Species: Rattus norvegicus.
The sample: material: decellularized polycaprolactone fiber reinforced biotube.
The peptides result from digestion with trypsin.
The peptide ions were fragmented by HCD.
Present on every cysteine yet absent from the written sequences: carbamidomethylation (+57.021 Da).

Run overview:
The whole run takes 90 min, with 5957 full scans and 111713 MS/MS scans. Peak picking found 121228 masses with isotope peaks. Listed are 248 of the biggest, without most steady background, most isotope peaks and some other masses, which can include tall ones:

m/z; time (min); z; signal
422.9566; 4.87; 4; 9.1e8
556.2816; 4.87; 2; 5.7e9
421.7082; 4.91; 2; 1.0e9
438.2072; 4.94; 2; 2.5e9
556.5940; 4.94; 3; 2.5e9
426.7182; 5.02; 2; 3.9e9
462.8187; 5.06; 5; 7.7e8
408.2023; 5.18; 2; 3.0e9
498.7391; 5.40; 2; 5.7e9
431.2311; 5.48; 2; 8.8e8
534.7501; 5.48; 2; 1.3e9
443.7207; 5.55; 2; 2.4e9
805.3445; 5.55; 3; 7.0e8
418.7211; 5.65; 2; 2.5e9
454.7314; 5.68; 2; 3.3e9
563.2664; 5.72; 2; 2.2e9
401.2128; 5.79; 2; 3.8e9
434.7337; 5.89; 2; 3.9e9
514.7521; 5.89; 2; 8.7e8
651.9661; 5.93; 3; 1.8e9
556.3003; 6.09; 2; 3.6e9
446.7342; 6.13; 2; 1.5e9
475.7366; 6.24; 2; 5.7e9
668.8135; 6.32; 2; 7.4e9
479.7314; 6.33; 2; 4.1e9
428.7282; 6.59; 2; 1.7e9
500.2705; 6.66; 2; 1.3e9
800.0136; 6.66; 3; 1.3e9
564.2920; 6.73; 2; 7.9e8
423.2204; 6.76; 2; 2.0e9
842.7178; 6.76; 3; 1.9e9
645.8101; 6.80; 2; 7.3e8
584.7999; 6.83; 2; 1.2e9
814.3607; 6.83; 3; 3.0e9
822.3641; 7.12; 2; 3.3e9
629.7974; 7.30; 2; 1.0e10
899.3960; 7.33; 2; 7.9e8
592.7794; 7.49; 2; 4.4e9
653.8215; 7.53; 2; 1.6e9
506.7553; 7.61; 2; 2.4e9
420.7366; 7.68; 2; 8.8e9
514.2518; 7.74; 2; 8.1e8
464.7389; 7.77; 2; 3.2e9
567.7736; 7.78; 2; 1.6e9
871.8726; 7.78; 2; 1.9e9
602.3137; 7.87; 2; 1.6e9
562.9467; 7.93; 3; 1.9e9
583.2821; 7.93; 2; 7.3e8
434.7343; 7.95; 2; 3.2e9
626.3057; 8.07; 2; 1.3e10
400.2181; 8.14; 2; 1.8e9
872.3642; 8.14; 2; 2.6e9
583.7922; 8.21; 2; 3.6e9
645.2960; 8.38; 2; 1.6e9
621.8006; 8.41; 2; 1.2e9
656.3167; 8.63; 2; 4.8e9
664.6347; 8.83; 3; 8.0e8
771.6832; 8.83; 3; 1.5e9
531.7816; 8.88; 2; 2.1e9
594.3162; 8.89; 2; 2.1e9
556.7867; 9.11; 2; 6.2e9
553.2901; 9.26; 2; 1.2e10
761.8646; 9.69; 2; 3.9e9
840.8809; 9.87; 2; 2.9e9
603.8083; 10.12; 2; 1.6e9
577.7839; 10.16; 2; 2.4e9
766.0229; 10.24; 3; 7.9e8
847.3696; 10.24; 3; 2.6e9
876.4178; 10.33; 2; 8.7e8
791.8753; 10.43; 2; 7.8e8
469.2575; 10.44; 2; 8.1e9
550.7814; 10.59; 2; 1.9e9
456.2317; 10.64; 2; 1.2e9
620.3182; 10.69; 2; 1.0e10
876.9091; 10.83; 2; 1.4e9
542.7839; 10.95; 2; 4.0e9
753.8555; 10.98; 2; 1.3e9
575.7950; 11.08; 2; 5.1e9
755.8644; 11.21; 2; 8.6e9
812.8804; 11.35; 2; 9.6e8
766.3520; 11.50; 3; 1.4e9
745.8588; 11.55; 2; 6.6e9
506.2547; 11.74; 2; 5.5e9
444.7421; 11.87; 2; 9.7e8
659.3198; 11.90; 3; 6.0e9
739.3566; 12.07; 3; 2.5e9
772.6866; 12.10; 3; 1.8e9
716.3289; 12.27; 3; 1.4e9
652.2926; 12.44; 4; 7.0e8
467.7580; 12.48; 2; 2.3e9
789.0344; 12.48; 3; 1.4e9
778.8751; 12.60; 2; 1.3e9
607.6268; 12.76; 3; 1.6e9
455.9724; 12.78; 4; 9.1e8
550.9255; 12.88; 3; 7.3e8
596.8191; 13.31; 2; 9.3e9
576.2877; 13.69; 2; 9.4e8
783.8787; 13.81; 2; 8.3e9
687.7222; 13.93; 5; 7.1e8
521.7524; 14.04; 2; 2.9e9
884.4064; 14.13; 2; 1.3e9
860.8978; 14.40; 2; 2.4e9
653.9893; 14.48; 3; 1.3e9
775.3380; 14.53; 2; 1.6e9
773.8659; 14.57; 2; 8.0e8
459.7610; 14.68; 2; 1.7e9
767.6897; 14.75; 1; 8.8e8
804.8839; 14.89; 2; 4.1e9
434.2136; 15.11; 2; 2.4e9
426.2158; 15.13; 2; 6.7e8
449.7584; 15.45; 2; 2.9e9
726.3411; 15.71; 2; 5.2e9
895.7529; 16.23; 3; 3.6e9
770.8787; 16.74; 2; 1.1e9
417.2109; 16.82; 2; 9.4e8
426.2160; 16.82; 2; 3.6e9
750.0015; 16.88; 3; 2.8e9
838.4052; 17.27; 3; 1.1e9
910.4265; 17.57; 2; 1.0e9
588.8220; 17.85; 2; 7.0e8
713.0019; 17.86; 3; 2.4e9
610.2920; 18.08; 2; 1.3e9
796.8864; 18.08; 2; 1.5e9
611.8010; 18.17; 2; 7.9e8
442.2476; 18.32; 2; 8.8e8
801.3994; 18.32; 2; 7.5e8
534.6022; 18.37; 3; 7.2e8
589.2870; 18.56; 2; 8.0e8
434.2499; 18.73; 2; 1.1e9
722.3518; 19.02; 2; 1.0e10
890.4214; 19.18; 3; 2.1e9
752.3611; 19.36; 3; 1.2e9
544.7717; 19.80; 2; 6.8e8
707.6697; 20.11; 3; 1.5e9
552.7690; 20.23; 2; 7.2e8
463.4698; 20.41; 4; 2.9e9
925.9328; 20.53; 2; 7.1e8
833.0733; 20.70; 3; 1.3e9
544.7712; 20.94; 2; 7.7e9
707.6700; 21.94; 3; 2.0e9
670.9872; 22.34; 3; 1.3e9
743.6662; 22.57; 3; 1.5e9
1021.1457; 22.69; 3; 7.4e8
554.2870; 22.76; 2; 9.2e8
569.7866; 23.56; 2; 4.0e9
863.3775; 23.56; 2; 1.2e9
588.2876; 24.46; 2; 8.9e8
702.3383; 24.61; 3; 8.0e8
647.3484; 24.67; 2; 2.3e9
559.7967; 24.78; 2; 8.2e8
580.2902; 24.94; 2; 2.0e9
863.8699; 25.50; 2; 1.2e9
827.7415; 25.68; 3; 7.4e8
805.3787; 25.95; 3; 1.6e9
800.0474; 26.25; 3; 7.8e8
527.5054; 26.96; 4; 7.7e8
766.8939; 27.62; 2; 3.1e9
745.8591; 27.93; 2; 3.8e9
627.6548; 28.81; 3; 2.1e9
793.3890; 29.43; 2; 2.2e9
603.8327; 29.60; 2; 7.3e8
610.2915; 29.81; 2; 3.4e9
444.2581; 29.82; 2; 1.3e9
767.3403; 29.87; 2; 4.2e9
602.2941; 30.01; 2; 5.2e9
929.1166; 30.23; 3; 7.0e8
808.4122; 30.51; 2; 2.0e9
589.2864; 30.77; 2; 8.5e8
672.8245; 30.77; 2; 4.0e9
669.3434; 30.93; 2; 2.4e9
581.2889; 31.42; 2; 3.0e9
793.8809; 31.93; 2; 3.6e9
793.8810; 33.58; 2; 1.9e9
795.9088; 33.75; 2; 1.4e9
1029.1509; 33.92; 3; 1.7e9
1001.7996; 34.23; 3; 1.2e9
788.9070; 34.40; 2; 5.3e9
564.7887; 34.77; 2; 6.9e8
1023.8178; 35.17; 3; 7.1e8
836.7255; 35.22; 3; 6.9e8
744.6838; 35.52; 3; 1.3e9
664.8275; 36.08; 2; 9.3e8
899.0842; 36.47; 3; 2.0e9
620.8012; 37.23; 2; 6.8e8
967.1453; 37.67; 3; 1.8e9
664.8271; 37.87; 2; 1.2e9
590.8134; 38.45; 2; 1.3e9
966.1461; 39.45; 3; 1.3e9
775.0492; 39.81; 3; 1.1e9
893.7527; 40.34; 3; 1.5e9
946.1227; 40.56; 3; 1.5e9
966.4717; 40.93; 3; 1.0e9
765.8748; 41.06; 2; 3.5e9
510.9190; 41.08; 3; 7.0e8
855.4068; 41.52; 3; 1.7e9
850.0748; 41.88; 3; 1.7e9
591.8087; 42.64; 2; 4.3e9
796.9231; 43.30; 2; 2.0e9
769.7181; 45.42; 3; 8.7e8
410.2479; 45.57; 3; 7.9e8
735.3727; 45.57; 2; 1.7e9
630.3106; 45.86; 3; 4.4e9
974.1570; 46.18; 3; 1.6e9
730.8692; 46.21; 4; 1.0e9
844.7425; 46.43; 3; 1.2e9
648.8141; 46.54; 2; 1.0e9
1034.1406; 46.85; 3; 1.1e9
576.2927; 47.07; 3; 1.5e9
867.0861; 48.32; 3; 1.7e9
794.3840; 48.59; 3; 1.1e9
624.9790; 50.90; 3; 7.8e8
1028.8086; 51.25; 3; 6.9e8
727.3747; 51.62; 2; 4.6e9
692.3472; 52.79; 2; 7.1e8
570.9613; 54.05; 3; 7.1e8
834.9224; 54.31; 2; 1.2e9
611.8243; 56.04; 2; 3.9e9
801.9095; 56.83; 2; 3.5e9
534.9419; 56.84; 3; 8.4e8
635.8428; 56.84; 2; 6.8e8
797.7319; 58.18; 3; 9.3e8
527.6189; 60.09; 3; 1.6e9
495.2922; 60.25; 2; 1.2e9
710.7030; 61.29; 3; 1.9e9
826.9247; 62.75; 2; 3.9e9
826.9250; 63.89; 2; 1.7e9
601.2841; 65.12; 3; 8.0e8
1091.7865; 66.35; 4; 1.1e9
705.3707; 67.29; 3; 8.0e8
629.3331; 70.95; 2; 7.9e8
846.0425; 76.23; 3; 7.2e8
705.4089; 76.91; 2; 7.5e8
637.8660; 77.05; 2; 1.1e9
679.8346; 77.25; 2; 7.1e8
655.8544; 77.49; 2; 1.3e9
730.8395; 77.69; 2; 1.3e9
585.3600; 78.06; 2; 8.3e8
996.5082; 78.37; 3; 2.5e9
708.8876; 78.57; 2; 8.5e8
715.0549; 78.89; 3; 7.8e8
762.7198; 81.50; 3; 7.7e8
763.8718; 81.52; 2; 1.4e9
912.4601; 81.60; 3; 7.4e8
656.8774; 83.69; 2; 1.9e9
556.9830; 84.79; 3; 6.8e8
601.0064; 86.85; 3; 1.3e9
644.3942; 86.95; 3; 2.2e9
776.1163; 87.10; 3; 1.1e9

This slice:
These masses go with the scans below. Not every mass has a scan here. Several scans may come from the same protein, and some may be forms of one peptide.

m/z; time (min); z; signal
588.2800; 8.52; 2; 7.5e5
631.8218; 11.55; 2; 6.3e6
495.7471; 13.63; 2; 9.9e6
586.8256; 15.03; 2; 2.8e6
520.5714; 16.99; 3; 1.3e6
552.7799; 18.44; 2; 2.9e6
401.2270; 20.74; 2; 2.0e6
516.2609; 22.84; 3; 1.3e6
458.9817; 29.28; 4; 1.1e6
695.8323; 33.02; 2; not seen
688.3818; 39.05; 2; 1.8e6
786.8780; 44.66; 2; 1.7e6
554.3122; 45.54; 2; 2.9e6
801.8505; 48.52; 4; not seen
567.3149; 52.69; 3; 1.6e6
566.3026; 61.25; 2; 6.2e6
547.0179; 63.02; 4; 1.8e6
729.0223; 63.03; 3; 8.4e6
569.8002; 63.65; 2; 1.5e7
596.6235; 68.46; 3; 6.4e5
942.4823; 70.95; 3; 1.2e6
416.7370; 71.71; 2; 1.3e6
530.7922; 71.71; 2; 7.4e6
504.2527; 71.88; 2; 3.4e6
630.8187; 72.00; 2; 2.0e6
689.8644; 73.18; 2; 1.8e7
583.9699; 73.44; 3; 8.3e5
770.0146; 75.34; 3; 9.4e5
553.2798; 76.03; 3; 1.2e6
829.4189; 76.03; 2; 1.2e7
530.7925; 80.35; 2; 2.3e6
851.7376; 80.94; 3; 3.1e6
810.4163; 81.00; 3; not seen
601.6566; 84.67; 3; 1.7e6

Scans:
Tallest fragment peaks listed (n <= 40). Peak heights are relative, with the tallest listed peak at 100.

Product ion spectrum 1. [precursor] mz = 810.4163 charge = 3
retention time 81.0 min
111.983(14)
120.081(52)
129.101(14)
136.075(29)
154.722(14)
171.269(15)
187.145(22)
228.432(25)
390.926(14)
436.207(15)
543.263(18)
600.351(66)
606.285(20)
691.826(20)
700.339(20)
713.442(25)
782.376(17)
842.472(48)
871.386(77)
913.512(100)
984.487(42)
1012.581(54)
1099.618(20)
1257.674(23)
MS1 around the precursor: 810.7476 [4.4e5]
Peptide: FHDSSSPLLTSGTSVAELPWAVK
Certainty: fairly confident
Interpreted peaks: {"120.08": "imm F", "129.10": "y1-H2O", "436.21": "b8^2", "543.26": "b10^2", "600.35": "y5", "606.29": "b12-H2O^2", "700.34": "b14-H2O^2", "713.44": "y6", "842.47": "y7", "871.39": "b8", "913.51": "y8", "984.49": "b9", "1012.58": "y9", "1099.62": "y10", "1257.67": "y12"}

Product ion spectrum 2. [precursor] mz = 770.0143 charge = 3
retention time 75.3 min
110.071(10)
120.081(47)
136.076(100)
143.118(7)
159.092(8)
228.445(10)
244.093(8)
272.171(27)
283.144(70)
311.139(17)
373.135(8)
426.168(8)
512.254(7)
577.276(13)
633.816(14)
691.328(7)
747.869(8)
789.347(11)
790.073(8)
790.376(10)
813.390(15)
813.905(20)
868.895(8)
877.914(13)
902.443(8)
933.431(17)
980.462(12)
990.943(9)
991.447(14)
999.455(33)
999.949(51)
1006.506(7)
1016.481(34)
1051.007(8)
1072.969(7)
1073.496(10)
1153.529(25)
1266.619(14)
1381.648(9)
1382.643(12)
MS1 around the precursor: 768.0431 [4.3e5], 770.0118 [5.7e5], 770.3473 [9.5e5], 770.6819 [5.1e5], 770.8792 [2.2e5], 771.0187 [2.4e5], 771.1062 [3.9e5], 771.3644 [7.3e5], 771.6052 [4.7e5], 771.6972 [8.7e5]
Peptide: YFDQEMLDIHNLNYYSSR
Certainty: confident
Interpreted peaks: {"110.07": "imm H", "120.08": "imm F", "136.08": "imm Y", "244.09": "DQ internal", "283.14": "a2", "311.14": "b2", "373.14": "DQE internal", "426.17": "b3", "512.25": "y4", "577.28": "y9^2", "633.82": "y10^2", "691.33": "y11^2", "747.87": "y12^2", "789.35": "y6", "813.39": "y13^2", "868.90": "y14-H2O^2", "877.91": "y14^2", "902.44": "y7", "933.43": "y15-NH3^2", "990.94": "y16-NH3^2", "991.45": "y16-NH3^2 iso1", "999.46": "y16^2", "999.95": "y16^2 iso1", "1016.48": "y8", "1153.53": "y9", "1266.62": "y10", "1381.65": "y11", "1382.64": "y11 iso1"}

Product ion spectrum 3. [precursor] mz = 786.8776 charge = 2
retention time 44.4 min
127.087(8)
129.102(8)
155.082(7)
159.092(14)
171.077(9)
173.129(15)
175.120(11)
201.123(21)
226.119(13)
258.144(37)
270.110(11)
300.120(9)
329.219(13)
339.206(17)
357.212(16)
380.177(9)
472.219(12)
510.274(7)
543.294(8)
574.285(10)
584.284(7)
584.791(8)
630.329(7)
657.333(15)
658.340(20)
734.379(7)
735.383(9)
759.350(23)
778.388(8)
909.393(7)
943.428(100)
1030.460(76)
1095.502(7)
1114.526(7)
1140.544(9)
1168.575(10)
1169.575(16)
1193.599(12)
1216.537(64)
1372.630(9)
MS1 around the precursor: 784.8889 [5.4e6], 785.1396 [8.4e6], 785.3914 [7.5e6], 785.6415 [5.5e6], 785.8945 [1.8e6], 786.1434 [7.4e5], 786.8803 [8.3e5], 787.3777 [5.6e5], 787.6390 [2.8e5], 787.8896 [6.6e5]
Peptide: TVGVWSPSPPTCER
Certainty: confident
Interpreted peaks: {"159.09": "imm W", "173.13": "a2", "175.12": "y1", "201.12": "b2", "258.14": "b3", "329.22": "a4", "339.21": "b4-H2O", "357.21": "b4", "472.22": "y8^2", "543.29": "b5", "630.33": "b6", "759.35": "y6", "943.43": "y8", "1030.46": "y9", "1216.54": "y10", "1372.63": "y12"}

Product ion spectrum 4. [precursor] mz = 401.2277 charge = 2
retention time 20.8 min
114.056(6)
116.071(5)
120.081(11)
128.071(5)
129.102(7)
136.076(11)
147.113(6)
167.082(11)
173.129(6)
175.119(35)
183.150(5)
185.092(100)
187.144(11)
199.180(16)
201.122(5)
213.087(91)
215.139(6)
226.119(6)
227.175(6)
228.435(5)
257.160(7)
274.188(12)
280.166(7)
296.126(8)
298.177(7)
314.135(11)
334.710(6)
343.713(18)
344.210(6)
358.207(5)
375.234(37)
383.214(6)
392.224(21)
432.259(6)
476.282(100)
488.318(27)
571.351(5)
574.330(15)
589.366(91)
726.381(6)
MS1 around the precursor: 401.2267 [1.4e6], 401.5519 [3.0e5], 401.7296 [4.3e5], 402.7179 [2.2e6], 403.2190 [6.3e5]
Peptide: DPLTTVR
Certainty: confident
Interpreted peaks: {"173.13": "TV-CO internal", "175.12": "y1", "185.09": "a2", "187.14": "LT-CO internal", "201.12": "TV internal", "213.09": "b2", "215.14": "LT internal", "257.16": "y2-NH3", "274.19": "y2", "298.18": "a3", "334.71": "y6-H2O^2", "343.71": "y6^2", "358.21": "y3-NH3", "375.23": "y3", "392.22": "precursor-H2O^2", "476.28": "y4", "571.35": "y5-H2O", "589.37": "y5"}

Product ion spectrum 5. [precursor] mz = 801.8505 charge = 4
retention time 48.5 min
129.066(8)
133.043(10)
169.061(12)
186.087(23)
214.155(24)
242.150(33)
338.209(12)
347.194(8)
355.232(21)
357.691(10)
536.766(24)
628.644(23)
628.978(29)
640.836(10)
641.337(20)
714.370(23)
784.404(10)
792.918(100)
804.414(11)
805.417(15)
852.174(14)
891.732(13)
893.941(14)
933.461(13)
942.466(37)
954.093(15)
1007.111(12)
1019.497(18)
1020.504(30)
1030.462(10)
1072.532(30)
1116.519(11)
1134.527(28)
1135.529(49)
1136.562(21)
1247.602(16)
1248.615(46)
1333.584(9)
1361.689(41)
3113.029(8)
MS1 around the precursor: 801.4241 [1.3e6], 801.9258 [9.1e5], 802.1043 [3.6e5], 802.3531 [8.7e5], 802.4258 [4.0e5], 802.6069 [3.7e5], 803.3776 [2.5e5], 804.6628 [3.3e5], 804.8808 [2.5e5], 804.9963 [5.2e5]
Peptide: GQCSVTSGHCSCPPGFQGALCELPCKPGR
Certainty: tentative
Interpreted peaks: {"133.04": "imm C(cam)", "169.06": "b2-NH3", "186.09": "b2", "357.69": "y6^2", "628.64": "y17^3", "628.98": "y17^3 iso1", "714.37": "y6", "891.73": "y24^3", "893.94": "y16^2", "933.46": "y17-H2O^2", "942.47": "y17^2", "1007.11": "y27^3", "1116.52": "y9"}
Probably mixed in: QLLLDSQSQLEEAK, 2+, precursor 801.42. Ions: b2 242.15, y3 347.19, b3 355.23, y7 804.41, y9 1019.50, y10 1134.53

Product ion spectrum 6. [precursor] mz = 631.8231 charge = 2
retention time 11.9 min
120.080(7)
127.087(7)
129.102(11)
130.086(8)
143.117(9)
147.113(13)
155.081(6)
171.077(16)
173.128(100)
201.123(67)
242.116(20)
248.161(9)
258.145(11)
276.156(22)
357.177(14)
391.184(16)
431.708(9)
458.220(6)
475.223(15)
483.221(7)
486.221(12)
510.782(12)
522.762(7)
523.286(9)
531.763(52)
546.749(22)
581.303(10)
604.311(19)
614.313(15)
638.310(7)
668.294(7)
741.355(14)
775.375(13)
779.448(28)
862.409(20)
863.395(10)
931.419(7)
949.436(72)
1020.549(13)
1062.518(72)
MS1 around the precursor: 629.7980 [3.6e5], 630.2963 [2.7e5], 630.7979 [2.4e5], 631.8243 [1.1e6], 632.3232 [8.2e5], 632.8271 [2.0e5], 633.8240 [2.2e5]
Peptide: TVISSHDQFTK
Certainty: confident
Interpreted peaks: {"120.08": "imm F", "129.10": "y1-H2O", "130.09": "y1-NH3", "147.11": "y1", "173.13": "a2", "201.12": "b2", "248.16": "y2", "431.71": "y7^2", "475.22": "y8^2", "522.76": "y9-H2O^2", "523.29": "y4", "531.76": "y9^2", "581.30": "y10^2", "638.31": "y5", "775.38": "y6", "862.41": "y7", "931.42": "y8-H2O", "949.44": "y8", "1062.52": "y9"}

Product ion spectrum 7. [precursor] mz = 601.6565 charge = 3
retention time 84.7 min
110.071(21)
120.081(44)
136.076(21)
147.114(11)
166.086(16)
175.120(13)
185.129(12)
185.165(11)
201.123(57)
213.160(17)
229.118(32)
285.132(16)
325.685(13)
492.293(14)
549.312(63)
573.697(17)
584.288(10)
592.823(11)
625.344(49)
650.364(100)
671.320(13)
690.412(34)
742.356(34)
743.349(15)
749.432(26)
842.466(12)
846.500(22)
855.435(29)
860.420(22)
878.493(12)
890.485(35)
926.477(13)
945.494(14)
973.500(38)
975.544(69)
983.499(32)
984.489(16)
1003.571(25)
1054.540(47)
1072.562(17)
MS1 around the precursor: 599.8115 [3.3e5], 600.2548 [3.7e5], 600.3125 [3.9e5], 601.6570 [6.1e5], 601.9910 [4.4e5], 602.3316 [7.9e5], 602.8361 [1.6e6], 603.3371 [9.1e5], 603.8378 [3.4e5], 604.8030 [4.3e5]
Peptide: DALSHFAIAGAVTGGLFR
Certainty: confident
Interpreted peaks: {"110.07": "imm H", "120.08": "imm F", "175.12": "y1", "185.13": "AL internal", "201.12": "LS internal", "325.69": "y6^2", "492.29": "y4", "549.31": "y5", "650.36": "y6", "671.32": "b6", "742.36": "b7", "749.43": "y7", "855.44": "b8", "926.48": "b9", "983.50": "b10", "1054.54": "b11"}

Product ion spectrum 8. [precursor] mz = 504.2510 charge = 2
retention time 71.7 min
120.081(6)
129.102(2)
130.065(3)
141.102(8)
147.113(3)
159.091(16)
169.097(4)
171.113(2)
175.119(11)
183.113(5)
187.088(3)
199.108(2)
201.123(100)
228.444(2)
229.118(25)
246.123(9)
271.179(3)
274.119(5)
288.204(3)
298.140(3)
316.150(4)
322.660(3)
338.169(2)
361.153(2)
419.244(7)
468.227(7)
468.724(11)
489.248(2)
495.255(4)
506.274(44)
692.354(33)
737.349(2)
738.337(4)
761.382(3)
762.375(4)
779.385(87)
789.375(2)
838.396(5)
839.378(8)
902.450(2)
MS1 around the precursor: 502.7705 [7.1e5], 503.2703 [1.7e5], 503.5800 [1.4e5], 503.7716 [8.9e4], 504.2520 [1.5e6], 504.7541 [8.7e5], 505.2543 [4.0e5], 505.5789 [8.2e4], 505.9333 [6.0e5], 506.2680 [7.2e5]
Peptide: DLSWSMLR
Certainty: confident
Interpreted peaks: {"159.09": "imm W", "175.12": "y1", "201.12": "a2", "229.12": "b2", "246.12": "SW-CO internal", "271.18": "y2-NH3", "274.12": "SW internal", "288.20": "y2", "298.14": "b3-H2O", "316.15": "b3", "338.17": "y5-NH3^2", "419.24": "y3", "489.25": "y4-NH3", "506.27": "y4", "692.35": "y5", "761.38": "y6-H2O", "779.39": "y6"}

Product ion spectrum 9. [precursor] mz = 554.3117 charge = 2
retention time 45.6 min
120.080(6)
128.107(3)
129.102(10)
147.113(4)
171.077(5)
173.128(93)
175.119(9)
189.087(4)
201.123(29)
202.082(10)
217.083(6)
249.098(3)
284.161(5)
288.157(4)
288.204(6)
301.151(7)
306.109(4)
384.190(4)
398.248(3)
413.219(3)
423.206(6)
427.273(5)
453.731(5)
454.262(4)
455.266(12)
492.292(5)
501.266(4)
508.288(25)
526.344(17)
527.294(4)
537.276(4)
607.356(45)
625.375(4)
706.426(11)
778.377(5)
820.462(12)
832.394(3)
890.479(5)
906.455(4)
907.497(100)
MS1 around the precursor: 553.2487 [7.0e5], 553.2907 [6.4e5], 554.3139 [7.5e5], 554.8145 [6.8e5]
Peptide: TVSNVVGYLR
Certainty: confident
Interpreted peaks: {"173.13": "a2", "175.12": "y1", "201.12": "b2", "202.08": "SN internal", "288.16": "b3", "288.20": "y2", "301.15": "VSN internal", "384.19": "b4-H2O", "501.27": "b5", "508.29": "y4", "607.36": "y5", "706.43": "y6", "820.46": "y7", "890.48": "y8-NH3", "907.50": "y8"}

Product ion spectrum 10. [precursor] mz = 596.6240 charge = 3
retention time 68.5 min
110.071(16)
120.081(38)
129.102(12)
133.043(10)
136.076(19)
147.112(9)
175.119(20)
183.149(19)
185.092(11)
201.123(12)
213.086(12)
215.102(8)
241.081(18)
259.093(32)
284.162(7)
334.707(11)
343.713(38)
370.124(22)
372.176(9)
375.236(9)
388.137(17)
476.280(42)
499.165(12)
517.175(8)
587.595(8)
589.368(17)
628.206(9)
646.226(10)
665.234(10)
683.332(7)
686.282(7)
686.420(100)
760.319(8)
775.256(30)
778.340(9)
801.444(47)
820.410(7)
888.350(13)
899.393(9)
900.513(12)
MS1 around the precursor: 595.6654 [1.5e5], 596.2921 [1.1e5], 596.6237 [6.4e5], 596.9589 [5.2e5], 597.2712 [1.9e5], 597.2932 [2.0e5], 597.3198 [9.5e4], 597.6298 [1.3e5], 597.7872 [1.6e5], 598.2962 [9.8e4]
Against scan 4, the neutral mass is about 986.41 Da heavier. The peaks in common include that scan's y1, y3, y4, y5 and y6^2.
Peptide: EEEEEELVDPLTTVR
Certainty: confident
Interpreted peaks: {"175.12": "y1", "185.09": "DP-CO internal", "201.12": "TV internal", "213.09": "DP internal", "215.10": "VD internal", "241.08": "b2-H2O", "259.09": "b2", "334.71": "y6-H2O^2", "343.71": "y6^2", "370.12": "b3-H2O", "372.18": "EEL internal", "375.24": "y3", "388.14": "b3", "476.28": "y4", "499.17": "b4-H2O", "517.18": "b4", "589.37": "y5", "628.21": "b5-H2O", "646.23": "b5", "686.42": "y6", "775.26": "b6", "801.44": "y7", "888.35": "b7", "900.51": "y8"}

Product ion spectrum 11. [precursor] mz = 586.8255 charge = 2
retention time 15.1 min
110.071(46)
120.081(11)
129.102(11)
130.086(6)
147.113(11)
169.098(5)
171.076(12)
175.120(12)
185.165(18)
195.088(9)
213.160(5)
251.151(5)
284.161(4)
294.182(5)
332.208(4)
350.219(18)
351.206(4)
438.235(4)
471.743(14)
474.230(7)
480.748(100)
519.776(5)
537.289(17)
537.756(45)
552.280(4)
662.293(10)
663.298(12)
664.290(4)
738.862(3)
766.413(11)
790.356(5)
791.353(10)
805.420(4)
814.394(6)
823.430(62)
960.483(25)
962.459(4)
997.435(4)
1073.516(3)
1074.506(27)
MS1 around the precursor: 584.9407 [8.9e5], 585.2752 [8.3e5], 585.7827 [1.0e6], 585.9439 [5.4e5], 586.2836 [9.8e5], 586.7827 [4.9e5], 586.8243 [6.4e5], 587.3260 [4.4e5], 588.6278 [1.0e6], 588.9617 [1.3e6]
Peptide: VLHGTINSGFK
Certainty: confident
Interpreted peaks: {"110.07": "imm H", "120.08": "imm F", "129.10": "y1-H2O", "130.09": "y1-NH3", "147.11": "y1", "185.17": "a2", "195.09": "HG internal", "213.16": "b2", "251.15": "LH internal", "294.18": "y2", "332.21": "b3-H2O", "350.22": "b3", "351.21": "y3", "438.24": "y4", "471.74": "y9-H2O^2", "480.75": "y9^2", "537.29": "y10^2", "552.28": "y5", "766.41": "y7", "805.42": "b8-NH3", "823.43": "y8", "960.48": "y9"}

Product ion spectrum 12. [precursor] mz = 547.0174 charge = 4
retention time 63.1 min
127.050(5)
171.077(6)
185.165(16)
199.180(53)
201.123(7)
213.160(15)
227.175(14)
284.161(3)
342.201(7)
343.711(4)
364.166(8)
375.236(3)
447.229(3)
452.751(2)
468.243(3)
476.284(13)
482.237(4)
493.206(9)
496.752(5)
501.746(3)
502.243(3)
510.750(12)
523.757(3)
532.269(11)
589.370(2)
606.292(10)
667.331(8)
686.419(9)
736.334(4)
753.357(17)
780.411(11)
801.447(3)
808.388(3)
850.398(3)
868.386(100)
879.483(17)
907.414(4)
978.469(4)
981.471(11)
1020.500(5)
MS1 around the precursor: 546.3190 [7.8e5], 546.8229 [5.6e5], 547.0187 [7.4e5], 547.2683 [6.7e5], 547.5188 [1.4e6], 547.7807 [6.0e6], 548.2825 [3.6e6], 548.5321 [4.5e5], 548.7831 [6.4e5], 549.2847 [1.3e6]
Compared with scan 10, the neutral mass is about 397.19 Da heavier. Shared peaks include scan 10's y3, y4, y5, y6, y6^2 and y7.
Peptide: GDPKEEEEEELVDPLTTVR
Certainty: fairly confident
Interpreted peaks: {"343.71": "y6^2", "375.24": "y3", "476.28": "y4", "589.37": "y5", "686.42": "y6", "801.45": "y7"}

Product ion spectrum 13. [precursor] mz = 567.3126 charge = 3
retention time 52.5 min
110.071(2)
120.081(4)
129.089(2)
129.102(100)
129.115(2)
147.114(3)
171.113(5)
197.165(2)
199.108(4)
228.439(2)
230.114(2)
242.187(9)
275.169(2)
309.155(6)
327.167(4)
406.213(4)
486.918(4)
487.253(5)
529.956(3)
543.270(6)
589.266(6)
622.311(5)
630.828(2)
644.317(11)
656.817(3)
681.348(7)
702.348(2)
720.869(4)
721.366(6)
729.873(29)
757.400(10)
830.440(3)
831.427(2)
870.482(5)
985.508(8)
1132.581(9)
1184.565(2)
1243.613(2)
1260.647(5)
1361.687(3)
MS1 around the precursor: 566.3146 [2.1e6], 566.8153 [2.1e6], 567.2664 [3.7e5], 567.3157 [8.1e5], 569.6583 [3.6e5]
Peptide: LKPTQFDLLTHMQK
Certainty: confident
Interpreted peaks: {"110.07": "imm H", "120.08": "imm F", "129.10": "y1-H2O", "147.11": "y1", "171.11": "PT-CO internal", "199.11": "PT internal", "230.11": "TQ internal", "242.19": "b2", "275.17": "y2", "309.16": "PTQ-H2O internal", "327.17": "PTQ internal", "406.21": "y3", "486.92": "y12^3", "487.25": "y12^3 iso1", "543.27": "y4", "622.31": "y10-NH3^2", "630.83": "y10^2", "644.32": "y5", "681.35": "y11^2", "702.35": "PTQFDL internal", "720.87": "y12-H2O^2", "721.37": "y12-NH3^2", "729.87": "y12^2", "757.40": "y6", "830.44": "b7", "870.48": "y7", "985.51": "y8", "1132.58": "y9", "1243.61": "y10-NH3", "1260.65": "y10", "1361.69": "y11"}

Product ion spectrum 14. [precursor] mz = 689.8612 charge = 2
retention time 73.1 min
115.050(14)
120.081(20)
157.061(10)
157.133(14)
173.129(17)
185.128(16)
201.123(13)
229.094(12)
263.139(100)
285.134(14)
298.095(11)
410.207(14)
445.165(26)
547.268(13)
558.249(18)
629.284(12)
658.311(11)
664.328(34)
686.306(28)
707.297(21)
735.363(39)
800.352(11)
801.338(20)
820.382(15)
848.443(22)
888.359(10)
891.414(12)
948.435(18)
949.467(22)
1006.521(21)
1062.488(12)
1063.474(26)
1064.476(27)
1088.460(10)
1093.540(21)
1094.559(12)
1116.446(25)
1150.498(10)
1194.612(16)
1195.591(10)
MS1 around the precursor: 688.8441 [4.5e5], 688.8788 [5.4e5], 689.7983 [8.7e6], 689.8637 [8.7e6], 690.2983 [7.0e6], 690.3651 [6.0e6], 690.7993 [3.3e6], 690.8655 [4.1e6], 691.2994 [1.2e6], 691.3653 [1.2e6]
Peptide: LATSGTLAGIMGMR
Certainty: fairly confident
Interpreted peaks: {"157.13": "a2", "185.13": "b2", "547.27": "y11^2", "664.33": "y6", "735.36": "y7", "848.44": "y8", "1006.52": "y10", "1093.54": "y11", "1194.61": "y12"}

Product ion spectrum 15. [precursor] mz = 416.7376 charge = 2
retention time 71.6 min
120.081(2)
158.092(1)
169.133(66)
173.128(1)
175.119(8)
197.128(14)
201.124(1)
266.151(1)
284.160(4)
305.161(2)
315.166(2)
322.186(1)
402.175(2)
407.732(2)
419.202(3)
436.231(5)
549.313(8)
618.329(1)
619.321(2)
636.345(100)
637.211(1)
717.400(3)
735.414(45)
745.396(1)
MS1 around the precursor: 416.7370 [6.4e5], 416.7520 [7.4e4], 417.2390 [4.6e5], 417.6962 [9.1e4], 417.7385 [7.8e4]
Peptide: PVSINFR
Certainty: confident
Interpreted peaks: {"120.08": "imm F", "158.09": "y1-NH3", "169.13": "a2", "173.13": "SI-CO internal", "175.12": "y1", "197.13": "b2", "201.12": "SI internal", "266.15": "b3-H2O", "284.16": "b3", "305.16": "y2-NH3", "315.17": "SIN internal", "322.19": "y2", "407.73": "precursor-H2O^2", "419.20": "y3-NH3", "436.23": "y3", "549.31": "y4", "618.33": "y5-H2O", "619.32": "y5-NH3", "636.35": "y5", "717.40": "y6-H2O", "735.41": "y6"}

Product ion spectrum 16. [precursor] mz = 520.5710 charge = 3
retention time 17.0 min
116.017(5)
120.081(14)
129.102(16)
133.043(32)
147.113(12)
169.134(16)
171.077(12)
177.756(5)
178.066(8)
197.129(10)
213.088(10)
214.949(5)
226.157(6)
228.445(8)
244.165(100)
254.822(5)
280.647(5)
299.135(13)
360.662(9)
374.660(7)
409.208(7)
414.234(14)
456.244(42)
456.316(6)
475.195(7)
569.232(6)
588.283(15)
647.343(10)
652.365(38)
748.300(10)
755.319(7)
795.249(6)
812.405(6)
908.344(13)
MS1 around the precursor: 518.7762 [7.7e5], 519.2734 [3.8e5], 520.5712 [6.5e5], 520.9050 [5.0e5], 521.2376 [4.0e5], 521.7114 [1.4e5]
Peptide: GCKEICCPVPDPK
Certainty: confident
Interpreted peaks: {"129.10": "y1-H2O", "133.04": "imm C(cam)", "147.11": "y1", "169.13": "PV-CO internal", "197.13": "PV internal", "213.09": "PD internal", "244.17": "y2", "374.66": "b6^2", "409.21": "PVPD internal", "456.24": "y4", "475.20": "b4", "588.28": "b5", "652.37": "y6", "748.30": "b6", "812.41": "y7", "908.34": "b7"}

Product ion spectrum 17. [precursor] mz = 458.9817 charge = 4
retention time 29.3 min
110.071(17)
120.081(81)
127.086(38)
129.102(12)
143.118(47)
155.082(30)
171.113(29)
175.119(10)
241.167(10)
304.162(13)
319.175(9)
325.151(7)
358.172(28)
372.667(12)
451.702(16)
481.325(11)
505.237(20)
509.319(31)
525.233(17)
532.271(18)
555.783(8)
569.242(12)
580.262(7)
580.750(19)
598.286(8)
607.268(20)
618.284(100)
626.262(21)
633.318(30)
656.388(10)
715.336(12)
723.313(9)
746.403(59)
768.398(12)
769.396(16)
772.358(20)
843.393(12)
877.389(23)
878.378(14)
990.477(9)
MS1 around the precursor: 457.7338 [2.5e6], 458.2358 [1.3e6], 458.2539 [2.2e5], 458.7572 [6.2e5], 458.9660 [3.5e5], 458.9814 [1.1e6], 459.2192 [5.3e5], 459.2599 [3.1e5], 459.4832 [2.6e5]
Peptide: GVRPVFQFGTHSESER
Certainty: confident
Interpreted peaks: {"110.07": "imm H", "120.08": "imm F", "129.10": "a2", "175.12": "y1", "304.16": "y2", "372.67": "y6^2", "451.70": "y8^2", "481.33": "a5", "509.32": "b5", "525.23": "y9^2", "580.26": "y10-H2O^2", "580.75": "y10-NH3^2", "607.27": "y5", "656.39": "b6"}

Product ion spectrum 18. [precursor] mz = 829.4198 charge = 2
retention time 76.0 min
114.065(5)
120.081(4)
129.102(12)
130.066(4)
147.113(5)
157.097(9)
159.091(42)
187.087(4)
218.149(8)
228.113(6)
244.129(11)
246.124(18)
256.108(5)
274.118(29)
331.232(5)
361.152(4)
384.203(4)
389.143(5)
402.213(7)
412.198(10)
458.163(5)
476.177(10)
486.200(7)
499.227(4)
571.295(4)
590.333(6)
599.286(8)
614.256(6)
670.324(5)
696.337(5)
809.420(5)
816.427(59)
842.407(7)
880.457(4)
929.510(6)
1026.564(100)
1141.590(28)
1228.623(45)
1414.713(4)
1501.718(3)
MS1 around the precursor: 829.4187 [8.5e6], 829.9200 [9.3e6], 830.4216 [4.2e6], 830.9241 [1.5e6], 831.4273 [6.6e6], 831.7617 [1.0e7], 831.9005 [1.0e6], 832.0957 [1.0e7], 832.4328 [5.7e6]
Peptide: GVSWSDPLPECVIAK
Certainty: confident
Interpreted peaks: {"129.10": "a2", "147.11": "y1", "157.10": "b2", "159.09": "imm W", "218.15": "y2", "244.13": "b3", "246.12": "SW-CO internal", "256.11": "SW-H2O internal", "274.12": "SW internal", "331.23": "y3", "361.15": "SWS internal", "389.14": "WSD internal", "412.20": "b4-H2O", "476.18": "SWSD internal", "486.20": "WSDP internal", "499.23": "b5-H2O", "571.30": "y10^2", "590.33": "y5", "599.29": "PECVI internal", "614.26": "b6-H2O", "670.32": "PECVIA internal", "696.34": "PLPECV internal", "816.43": "y7", "842.41": "b8", "929.51": "y8", "1026.56": "y9", "1141.59": "y10", "1228.62": "y11", "1414.71": "y12"}

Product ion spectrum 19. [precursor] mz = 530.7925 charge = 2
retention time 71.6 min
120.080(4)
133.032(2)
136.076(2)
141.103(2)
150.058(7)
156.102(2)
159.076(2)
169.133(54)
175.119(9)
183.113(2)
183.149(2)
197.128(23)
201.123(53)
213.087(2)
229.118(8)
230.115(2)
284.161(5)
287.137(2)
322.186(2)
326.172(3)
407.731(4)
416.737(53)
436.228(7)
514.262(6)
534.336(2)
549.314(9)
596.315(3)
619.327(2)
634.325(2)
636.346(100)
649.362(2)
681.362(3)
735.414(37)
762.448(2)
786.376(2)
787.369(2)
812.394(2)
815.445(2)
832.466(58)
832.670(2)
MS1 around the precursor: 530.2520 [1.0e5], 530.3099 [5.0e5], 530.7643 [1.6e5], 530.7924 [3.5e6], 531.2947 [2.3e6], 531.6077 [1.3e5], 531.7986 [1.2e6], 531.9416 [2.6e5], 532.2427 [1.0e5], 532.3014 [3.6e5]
Compared with scan 15, this peptide measures about 228.11 Da heavier. The two peak together, so the shorter may have broken off the longer in the ion source. Shared peaks include that scan's y1, y2, y3, y4, y5 and y6.
Peptide: DLPVSINFR
Certainty: confident
Interpreted peaks: {"120.08": "imm F", "169.13": "PV-CO internal", "175.12": "y1", "197.13": "PV internal", "201.12": "a2", "229.12": "b2", "284.16": "PVS internal", "322.19": "y2", "326.17": "b3", "407.73": "y7-H2O^2", "416.74": "y7^2", "436.23": "y3", "549.31": "y4", "636.35": "y5", "735.41": "y6", "815.45": "y7-NH3", "832.47": "y7"}

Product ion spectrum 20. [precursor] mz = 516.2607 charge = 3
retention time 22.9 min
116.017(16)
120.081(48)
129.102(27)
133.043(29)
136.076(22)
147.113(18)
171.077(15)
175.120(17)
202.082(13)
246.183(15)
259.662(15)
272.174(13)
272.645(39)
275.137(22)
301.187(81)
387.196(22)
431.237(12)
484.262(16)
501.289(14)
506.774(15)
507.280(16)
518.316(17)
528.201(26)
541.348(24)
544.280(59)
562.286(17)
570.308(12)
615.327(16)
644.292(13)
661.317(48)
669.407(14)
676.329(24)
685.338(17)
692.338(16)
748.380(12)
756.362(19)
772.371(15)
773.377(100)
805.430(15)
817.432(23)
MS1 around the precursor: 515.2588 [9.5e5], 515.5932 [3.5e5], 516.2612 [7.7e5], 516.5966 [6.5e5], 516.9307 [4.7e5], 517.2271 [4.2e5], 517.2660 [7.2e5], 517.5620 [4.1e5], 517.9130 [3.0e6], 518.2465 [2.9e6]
Peptide: KLMQCLPNSNDVK
Certainty: confident
Interpreted peaks: {"129.10": "y1-H2O", "133.04": "imm C(cam)", "147.11": "y1", "202.08": "NS internal", "246.18": "y2", "272.65": "y5-H2O^2", "387.20": "y7^2", "484.26": "b4-NH3", "501.29": "b4", "544.28": "y5-H2O", "562.29": "y5", "644.29": "b5-NH3", "661.32": "b5", "676.33": "y6", "756.36": "y7-NH3", "773.38": "y7"}

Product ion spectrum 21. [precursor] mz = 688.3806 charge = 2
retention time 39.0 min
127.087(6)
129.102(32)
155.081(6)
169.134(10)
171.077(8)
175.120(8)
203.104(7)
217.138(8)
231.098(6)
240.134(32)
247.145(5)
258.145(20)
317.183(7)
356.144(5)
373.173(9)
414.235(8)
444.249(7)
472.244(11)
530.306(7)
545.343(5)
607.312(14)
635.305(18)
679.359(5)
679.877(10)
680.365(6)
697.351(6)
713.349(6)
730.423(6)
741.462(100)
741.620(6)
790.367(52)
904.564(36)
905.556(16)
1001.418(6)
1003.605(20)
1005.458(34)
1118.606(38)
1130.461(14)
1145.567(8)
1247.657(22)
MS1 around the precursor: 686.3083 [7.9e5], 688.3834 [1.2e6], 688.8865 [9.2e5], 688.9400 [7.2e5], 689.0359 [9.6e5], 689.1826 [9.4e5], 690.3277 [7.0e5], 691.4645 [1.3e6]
Peptide: KEDVYPVGTVLR
Certainty: confident
Interpreted peaks: {"175.12": "y1", "240.13": "b2-H2O", "258.15": "b2", "356.14": "b3-NH3", "373.17": "b3", "444.25": "y8-NH3^2", "472.24": "b4", "545.34": "y5", "607.31": "a5", "635.31": "b5", "679.88": "precursor-NH3^2", "741.46": "y7", "1003.61": "y9", "1118.61": "y10", "1247.66": "y11"}

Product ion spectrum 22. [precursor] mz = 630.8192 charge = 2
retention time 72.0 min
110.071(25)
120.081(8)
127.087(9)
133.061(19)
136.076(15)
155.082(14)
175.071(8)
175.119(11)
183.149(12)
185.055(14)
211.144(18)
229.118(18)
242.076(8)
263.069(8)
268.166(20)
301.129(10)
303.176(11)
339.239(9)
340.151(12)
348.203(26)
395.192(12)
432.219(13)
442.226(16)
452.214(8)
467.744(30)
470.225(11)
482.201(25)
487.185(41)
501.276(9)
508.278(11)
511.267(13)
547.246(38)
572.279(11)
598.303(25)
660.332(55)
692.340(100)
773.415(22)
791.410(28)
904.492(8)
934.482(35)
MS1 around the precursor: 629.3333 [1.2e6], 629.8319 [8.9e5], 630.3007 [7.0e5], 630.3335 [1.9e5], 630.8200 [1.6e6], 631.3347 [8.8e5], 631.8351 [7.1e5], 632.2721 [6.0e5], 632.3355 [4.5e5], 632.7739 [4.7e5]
Peptide: DSGPLVPLHYY
Certainty: confident
Interpreted peaks: {"110.07": "imm H", "136.08": "imm Y", "175.07": "a2", "185.06": "b2-H2O", "242.08": "b3-H2O", "268.17": "GPL internal", "348.20": "PLH internal", "442.23": "a5", "452.21": "b5-H2O", "470.23": "b5", "482.20": "y3", "501.28": "y8^2", "511.27": "PLHY internal", "692.34": "y5", "791.41": "y6", "904.49": "y7"}

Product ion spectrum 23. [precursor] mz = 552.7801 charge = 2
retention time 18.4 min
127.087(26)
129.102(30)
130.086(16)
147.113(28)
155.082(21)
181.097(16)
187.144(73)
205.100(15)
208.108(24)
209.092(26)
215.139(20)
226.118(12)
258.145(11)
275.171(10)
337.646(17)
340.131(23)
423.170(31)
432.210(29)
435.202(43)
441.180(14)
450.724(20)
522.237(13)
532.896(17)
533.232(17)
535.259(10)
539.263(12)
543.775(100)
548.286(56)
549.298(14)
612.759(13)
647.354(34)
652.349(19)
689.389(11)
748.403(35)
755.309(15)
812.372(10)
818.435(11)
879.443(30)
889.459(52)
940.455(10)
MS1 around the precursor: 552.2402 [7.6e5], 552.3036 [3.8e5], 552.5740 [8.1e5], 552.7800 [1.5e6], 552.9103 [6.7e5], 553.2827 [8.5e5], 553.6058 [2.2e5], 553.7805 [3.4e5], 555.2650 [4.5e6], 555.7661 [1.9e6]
Peptide: QPMTVICQK
Certainty: confident
Interpreted peaks: {"129.10": "y1-H2O", "130.09": "y1-NH3", "147.11": "y1", "208.11": "b2-H2O", "209.09": "b2-NH3", "226.12": "b2", "258.15": "y2-NH3", "275.17": "y2", "340.13": "b3-NH3", "435.20": "y3", "441.18": "b4-NH3", "539.26": "b5-H2O", "543.78": "precursor-H2O^2", "548.29": "y4", "647.35": "y5", "652.35": "b6-H2O", "748.40": "y6", "812.37": "b7-H2O", "879.44": "y7"}

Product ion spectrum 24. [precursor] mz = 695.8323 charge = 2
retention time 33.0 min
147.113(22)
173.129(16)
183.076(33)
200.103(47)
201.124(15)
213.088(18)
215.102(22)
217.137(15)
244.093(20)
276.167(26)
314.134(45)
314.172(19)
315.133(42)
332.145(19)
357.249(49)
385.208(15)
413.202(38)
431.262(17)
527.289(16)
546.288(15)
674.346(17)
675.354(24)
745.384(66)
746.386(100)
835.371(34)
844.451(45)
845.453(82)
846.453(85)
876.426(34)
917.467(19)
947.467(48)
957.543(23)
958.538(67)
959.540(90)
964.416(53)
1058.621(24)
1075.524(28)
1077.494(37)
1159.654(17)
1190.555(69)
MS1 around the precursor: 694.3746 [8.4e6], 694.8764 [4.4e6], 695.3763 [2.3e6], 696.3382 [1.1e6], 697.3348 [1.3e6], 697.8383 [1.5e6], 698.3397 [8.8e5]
Peptide: VDVLENQAMDTR
Certainty: fairly confident
Interpreted peaks: {"215.10": "b2", "276.17": "y2", "314.17": "b3", "835.37": "y7", "964.42": "y8", "1077.49": "y9"}
Probably mixed in: ETTVLVAQDGNIK, 2+, precursor 694.38. Ions: y1 147.11, b3 332.15, y4 431.26, y5 546.29, y6 674.35, y7 745.38, y8 844.45

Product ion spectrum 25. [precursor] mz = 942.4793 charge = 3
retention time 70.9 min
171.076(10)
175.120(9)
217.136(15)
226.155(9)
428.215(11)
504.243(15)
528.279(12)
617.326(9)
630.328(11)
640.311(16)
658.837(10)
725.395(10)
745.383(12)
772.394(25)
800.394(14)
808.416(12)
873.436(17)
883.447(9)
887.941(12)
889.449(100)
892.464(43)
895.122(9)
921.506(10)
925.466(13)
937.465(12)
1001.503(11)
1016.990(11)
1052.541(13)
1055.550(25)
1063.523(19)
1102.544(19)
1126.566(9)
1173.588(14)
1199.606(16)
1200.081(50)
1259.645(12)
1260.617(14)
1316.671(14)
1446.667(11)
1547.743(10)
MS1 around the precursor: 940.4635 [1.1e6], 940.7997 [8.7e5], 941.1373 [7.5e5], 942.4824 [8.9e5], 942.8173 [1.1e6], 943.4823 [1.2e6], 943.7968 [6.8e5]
Peptide: MIPKPEEINLLTGESATQQQIEAER
Certainty: confident
Interpreted peaks: {"175.12": "y1", "217.14": "a2", "428.22": "y7-H2O^2", "504.24": "y4", "617.33": "y5", "745.38": "y6", "873.44": "y7", "1001.50": "y8", "1052.54": "b9", "1102.54": "y9", "1173.59": "y10", "1260.62": "y11", "1446.67": "y13", "1547.74": "y14"}

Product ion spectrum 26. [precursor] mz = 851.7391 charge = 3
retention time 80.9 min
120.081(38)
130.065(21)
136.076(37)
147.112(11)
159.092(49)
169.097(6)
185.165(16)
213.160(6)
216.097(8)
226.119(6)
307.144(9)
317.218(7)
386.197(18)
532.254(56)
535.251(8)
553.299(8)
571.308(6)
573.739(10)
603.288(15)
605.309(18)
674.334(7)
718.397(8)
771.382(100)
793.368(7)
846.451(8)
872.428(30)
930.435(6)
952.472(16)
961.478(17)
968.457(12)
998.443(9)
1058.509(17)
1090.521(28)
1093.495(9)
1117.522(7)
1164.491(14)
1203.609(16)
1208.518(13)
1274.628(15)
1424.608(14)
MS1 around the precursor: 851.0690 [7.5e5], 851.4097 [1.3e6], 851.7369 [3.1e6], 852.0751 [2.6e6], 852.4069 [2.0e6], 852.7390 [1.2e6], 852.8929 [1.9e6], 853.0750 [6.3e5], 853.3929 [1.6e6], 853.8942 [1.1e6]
Peptide: LVGEATISCWYSQWTPAAPQCK
Certainty: fairly confident
Interpreted peaks: {"136.08": "imm Y", "147.11": "y1", "159.09": "imm W", "169.10": "PA internal", "185.17": "a2", "213.16": "b2", "216.10": "SQ internal", "226.12": "PQ internal", "307.14": "y2", "386.20": "y7^2", "532.25": "y4", "553.30": "b6-H2O", "571.31": "b6", "603.29": "y5", "674.33": "y6", "771.38": "y7", "872.43": "y8", "1058.51": "y9", "1117.52": "b10"}

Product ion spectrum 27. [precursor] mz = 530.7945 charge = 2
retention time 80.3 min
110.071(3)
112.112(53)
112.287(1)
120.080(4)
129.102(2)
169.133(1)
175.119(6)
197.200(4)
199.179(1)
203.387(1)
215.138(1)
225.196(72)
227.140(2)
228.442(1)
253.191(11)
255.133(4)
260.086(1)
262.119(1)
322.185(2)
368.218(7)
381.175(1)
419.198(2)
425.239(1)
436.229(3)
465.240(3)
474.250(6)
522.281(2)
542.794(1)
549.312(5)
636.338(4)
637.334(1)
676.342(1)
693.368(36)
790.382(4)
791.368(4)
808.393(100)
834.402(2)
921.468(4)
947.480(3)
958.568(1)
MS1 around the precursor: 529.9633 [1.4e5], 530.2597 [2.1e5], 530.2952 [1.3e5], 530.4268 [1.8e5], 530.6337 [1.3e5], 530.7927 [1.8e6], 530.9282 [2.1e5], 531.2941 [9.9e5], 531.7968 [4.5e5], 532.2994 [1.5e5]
Same precursor as scan 19, but 9 min later. Shared peaks include scan 19's y1, y2, y3, y4 and y5.
Peptide: DLPVSINFR
Certainty: fairly confident
Interpreted peaks: {"120.08": "imm F", "175.12": "y1", "322.19": "y2", "368.22": "y6^2", "419.20": "y3-NH3", "425.24": "b4", "436.23": "y3", "522.28": "precursor-NH3^2", "549.31": "y4", "636.34": "y5"}

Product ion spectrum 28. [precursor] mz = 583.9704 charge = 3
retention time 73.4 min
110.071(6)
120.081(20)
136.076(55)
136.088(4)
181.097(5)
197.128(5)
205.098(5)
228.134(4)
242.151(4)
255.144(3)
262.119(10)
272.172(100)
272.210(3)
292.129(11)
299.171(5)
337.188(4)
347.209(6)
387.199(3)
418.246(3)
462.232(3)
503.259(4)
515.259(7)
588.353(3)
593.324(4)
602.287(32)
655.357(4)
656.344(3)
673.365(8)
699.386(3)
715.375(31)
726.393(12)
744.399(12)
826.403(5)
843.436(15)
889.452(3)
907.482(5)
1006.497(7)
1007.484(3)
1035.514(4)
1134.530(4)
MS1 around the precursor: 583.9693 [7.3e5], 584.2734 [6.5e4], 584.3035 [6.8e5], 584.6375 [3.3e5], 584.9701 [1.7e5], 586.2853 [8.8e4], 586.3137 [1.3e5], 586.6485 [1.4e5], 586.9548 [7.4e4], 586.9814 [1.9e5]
Peptide: FGGLAGLGAYQLSQDPR
Certainty: confident
Interpreted peaks: {"120.08": "imm F", "136.08": "imm Y", "205.10": "b2", "228.13": "GGL internal", "242.15": "QL internal", "255.14": "y2-NH3", "262.12": "b3", "272.17": "y2", "292.13": "YQ internal", "299.17": "GGLA internal", "387.20": "y3", "503.26": "b6", "515.26": "y4", "602.29": "y5", "655.36": "b8-H2O", "673.37": "b8", "715.38": "y6", "726.39": "b9-H2O", "744.40": "b9", "826.40": "y7-NH3", "843.44": "y7", "889.45": "b10-H2O", "907.48": "b10", "1006.50": "y8", "1035.51": "b11"}

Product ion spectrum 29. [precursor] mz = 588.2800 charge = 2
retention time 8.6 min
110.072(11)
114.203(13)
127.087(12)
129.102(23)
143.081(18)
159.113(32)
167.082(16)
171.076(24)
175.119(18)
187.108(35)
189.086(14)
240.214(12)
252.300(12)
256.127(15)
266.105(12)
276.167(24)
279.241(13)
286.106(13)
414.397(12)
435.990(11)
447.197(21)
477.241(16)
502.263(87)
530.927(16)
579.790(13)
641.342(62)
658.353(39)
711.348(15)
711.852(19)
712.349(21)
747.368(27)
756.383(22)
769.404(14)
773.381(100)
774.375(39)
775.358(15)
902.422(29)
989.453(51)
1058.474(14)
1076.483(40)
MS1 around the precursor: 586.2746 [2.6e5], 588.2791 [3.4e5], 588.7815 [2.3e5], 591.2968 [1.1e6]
Peptide: VSSEN(+0.98)GVPETR
Certainty: confident
Interpreted peaks: {"159.11": "a2", "175.12": "y1", "187.11": "b2", "256.13": "b3-H2O", "276.17": "y2", "502.26": "y4", "658.35": "y6", "773.38": "y7", "902.42": "y8", "989.45": "y9", "1058.47": "y10-H2O", "1076.48": "y10"}

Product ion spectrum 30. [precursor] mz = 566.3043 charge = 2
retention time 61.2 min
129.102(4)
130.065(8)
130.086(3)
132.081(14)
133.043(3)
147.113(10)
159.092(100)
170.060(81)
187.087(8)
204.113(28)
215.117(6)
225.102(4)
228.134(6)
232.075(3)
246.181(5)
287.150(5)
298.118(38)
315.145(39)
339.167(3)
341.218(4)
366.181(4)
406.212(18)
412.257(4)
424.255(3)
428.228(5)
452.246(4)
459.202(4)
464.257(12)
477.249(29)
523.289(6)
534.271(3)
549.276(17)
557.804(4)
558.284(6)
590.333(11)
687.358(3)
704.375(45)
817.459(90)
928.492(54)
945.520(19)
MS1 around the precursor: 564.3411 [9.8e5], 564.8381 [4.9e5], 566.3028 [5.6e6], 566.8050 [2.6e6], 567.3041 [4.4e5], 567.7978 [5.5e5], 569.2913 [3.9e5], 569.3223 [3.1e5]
Peptide: WQINIACVK
Certainty: confident
Interpreted peaks: {"129.10": "y1-H2O", "130.09": "y1-NH3", "133.04": "imm C(cam)", "147.11": "y1", "159.09": "imm W", "228.13": "IN internal", "232.08": "AC internal", "246.18": "y2", "287.15": "a2", "298.12": "b2-NH3", "315.15": "b2", "341.22": "INI internal", "406.21": "y3", "412.26": "INIA internal", "428.23": "b3", "459.20": "NIAC internal", "477.25": "y4", "590.33": "y5", "704.38": "y6", "817.46": "y7", "928.49": "y8-NH3", "945.52": "y8"}

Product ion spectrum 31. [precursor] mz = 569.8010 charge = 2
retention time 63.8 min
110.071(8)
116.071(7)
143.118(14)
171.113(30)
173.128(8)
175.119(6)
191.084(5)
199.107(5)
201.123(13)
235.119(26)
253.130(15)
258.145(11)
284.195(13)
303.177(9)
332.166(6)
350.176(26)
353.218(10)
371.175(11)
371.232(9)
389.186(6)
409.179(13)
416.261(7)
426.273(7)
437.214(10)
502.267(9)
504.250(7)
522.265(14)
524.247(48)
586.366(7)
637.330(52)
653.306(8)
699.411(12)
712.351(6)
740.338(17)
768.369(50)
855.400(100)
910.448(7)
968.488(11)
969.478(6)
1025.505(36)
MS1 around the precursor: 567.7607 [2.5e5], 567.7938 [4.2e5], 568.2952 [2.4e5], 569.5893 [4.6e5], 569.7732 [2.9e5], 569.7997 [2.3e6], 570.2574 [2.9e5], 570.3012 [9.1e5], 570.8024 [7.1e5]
Peptide: LGLSMLSSPHP
Certainty: confident
Interpreted peaks: {"110.07": "imm H", "116.07": "y1", "143.12": "a2", "171.11": "b2", "173.13": "LS-CO internal", "201.12": "LS internal", "235.12": "y2-H2O", "253.13": "y2", "258.15": "GLS internal", "284.20": "b3", "332.17": "LSM internal", "353.22": "b4-H2O", "371.23": "b4", "389.19": "GLSM internal", "437.21": "y4", "502.27": "b5", "504.25": "y10-H2O^2", "524.25": "y5", "637.33": "y6", "768.37": "y7", "855.40": "y8", "968.49": "y9", "1025.51": "y10"}

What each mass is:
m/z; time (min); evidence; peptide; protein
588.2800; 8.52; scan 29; VSSEN(+0.98)GVPETR; Itgax
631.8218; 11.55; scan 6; TVISSHDQFTK; Itgax
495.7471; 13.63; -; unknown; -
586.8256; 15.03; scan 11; VLHGTINSGFK; C4bpa
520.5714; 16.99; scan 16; GCKEICCPVPDPK; C4bpa
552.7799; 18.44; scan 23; QPMTVICQK; C4bpa
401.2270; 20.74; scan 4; DPLTTVR; Uqcrh (or a close relative)
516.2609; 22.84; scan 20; KLMQCLPNSNDVK; C4bpa
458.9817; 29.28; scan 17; GVRPVFQFGTHSESER; Clptm1l
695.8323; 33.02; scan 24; VDVLENQAMDTR; Gstm2
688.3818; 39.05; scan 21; KEDVYPVGTVLR; C4bpa
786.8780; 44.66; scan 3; TVGVWSPSPPTCER; C4bpa
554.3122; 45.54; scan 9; TVSNVVGYLR; Naaladl2
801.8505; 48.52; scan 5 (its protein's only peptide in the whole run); GQCSVTSGHCSCPPGFQGALCELPCKPGR (uncertain); Scarf1, if the peptide is right (rests on one peptide)
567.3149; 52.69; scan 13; LKPTQFDLLTHMQK; Itgax
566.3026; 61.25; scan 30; WQINIACVK; C4bpa
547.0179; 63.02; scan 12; GDPKEEEEEELVDPLTTVR; Uqcrh
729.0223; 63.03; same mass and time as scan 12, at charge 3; GDPKEEEEEELVDPLTTVR; Uqcrh
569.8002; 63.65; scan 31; LGLSMLSSPHP; Tmem14c
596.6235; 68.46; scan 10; EEEEEELVDPLTTVR; Uqcrh
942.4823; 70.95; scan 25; MIPKPEEINLLTGESATQQQIEAER; Clptm1l
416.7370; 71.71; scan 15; PVSINFR; Itgax
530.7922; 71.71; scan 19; DLPVSINFR; Itgax
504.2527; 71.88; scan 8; DLSWSMLR; C4bpa
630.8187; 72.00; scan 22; DSGPLVPLHYY; Tmem14c
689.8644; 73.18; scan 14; LATSGTLAGIMGMR; Tmem14c
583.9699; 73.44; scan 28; FGGLAGLGAYQLSQDPR; Tmem14c
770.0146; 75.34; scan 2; YFDQEMLDIHNLNYYSSR; Alg8
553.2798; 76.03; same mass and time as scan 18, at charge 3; GVSWSDPLPECVIAK; C4bpa
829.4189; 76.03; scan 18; GVSWSDPLPECVIAK; C4bpa
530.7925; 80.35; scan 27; DLPVSINFR; Itgax
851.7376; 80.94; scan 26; LVGEATISCWYSQWTPAAPQCK; C4bpa
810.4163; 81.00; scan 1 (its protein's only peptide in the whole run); FHDSSSPLLTSGTSVAELPWAVK; Eps15 (rests on one peptide)
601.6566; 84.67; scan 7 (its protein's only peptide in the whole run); DALSHFAIAGAVTGGLFR; Timmdc1 (rests on one peptide)

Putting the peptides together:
- Scans 3, 8, 11, 16, 18, 20, 21, 23, 26 and 30: 10 peptides of C4b-binding protein alpha chain (C4bpa, Q63514). These scans cover residues 66-74, 124-138, 188-201, 209-219, 282-293, 306-335, 423-444 and 517-529 of its 558 residues.
- Scans 4, 10 and 12: 3 peptides of Cytochrome b-c1 complex subunit 6, mitochondrial (Uqcrh, Q5M9I5). These scans cover residues 14-32 of its 89 residues. 1 of the peptides could also come from a close relative.
- Scans 6, 13, 15, 19, 27 and 29: 5 peptides of Integrin subunit alpha X (Itgax, A0A8I5ZWP3). These scans cover residues 909-919, 935-945, 973-981 and 1011-1024 of its 1182 residues.
- Scans 14, 22, 28 and 31: 4 peptides of Transmembrane protein 14C (Tmem14c, F7FLK4). These scans cover residues 4-14, 45-61, 67-80 and 104-114 of its 114 residues.
- Scans 17 and 25: 2 peptides of Lipid scramblase CLPTM1L (Clptm1l, A6JUX5). These scans cover residues 134-158 and 377-392 of its 539 residues.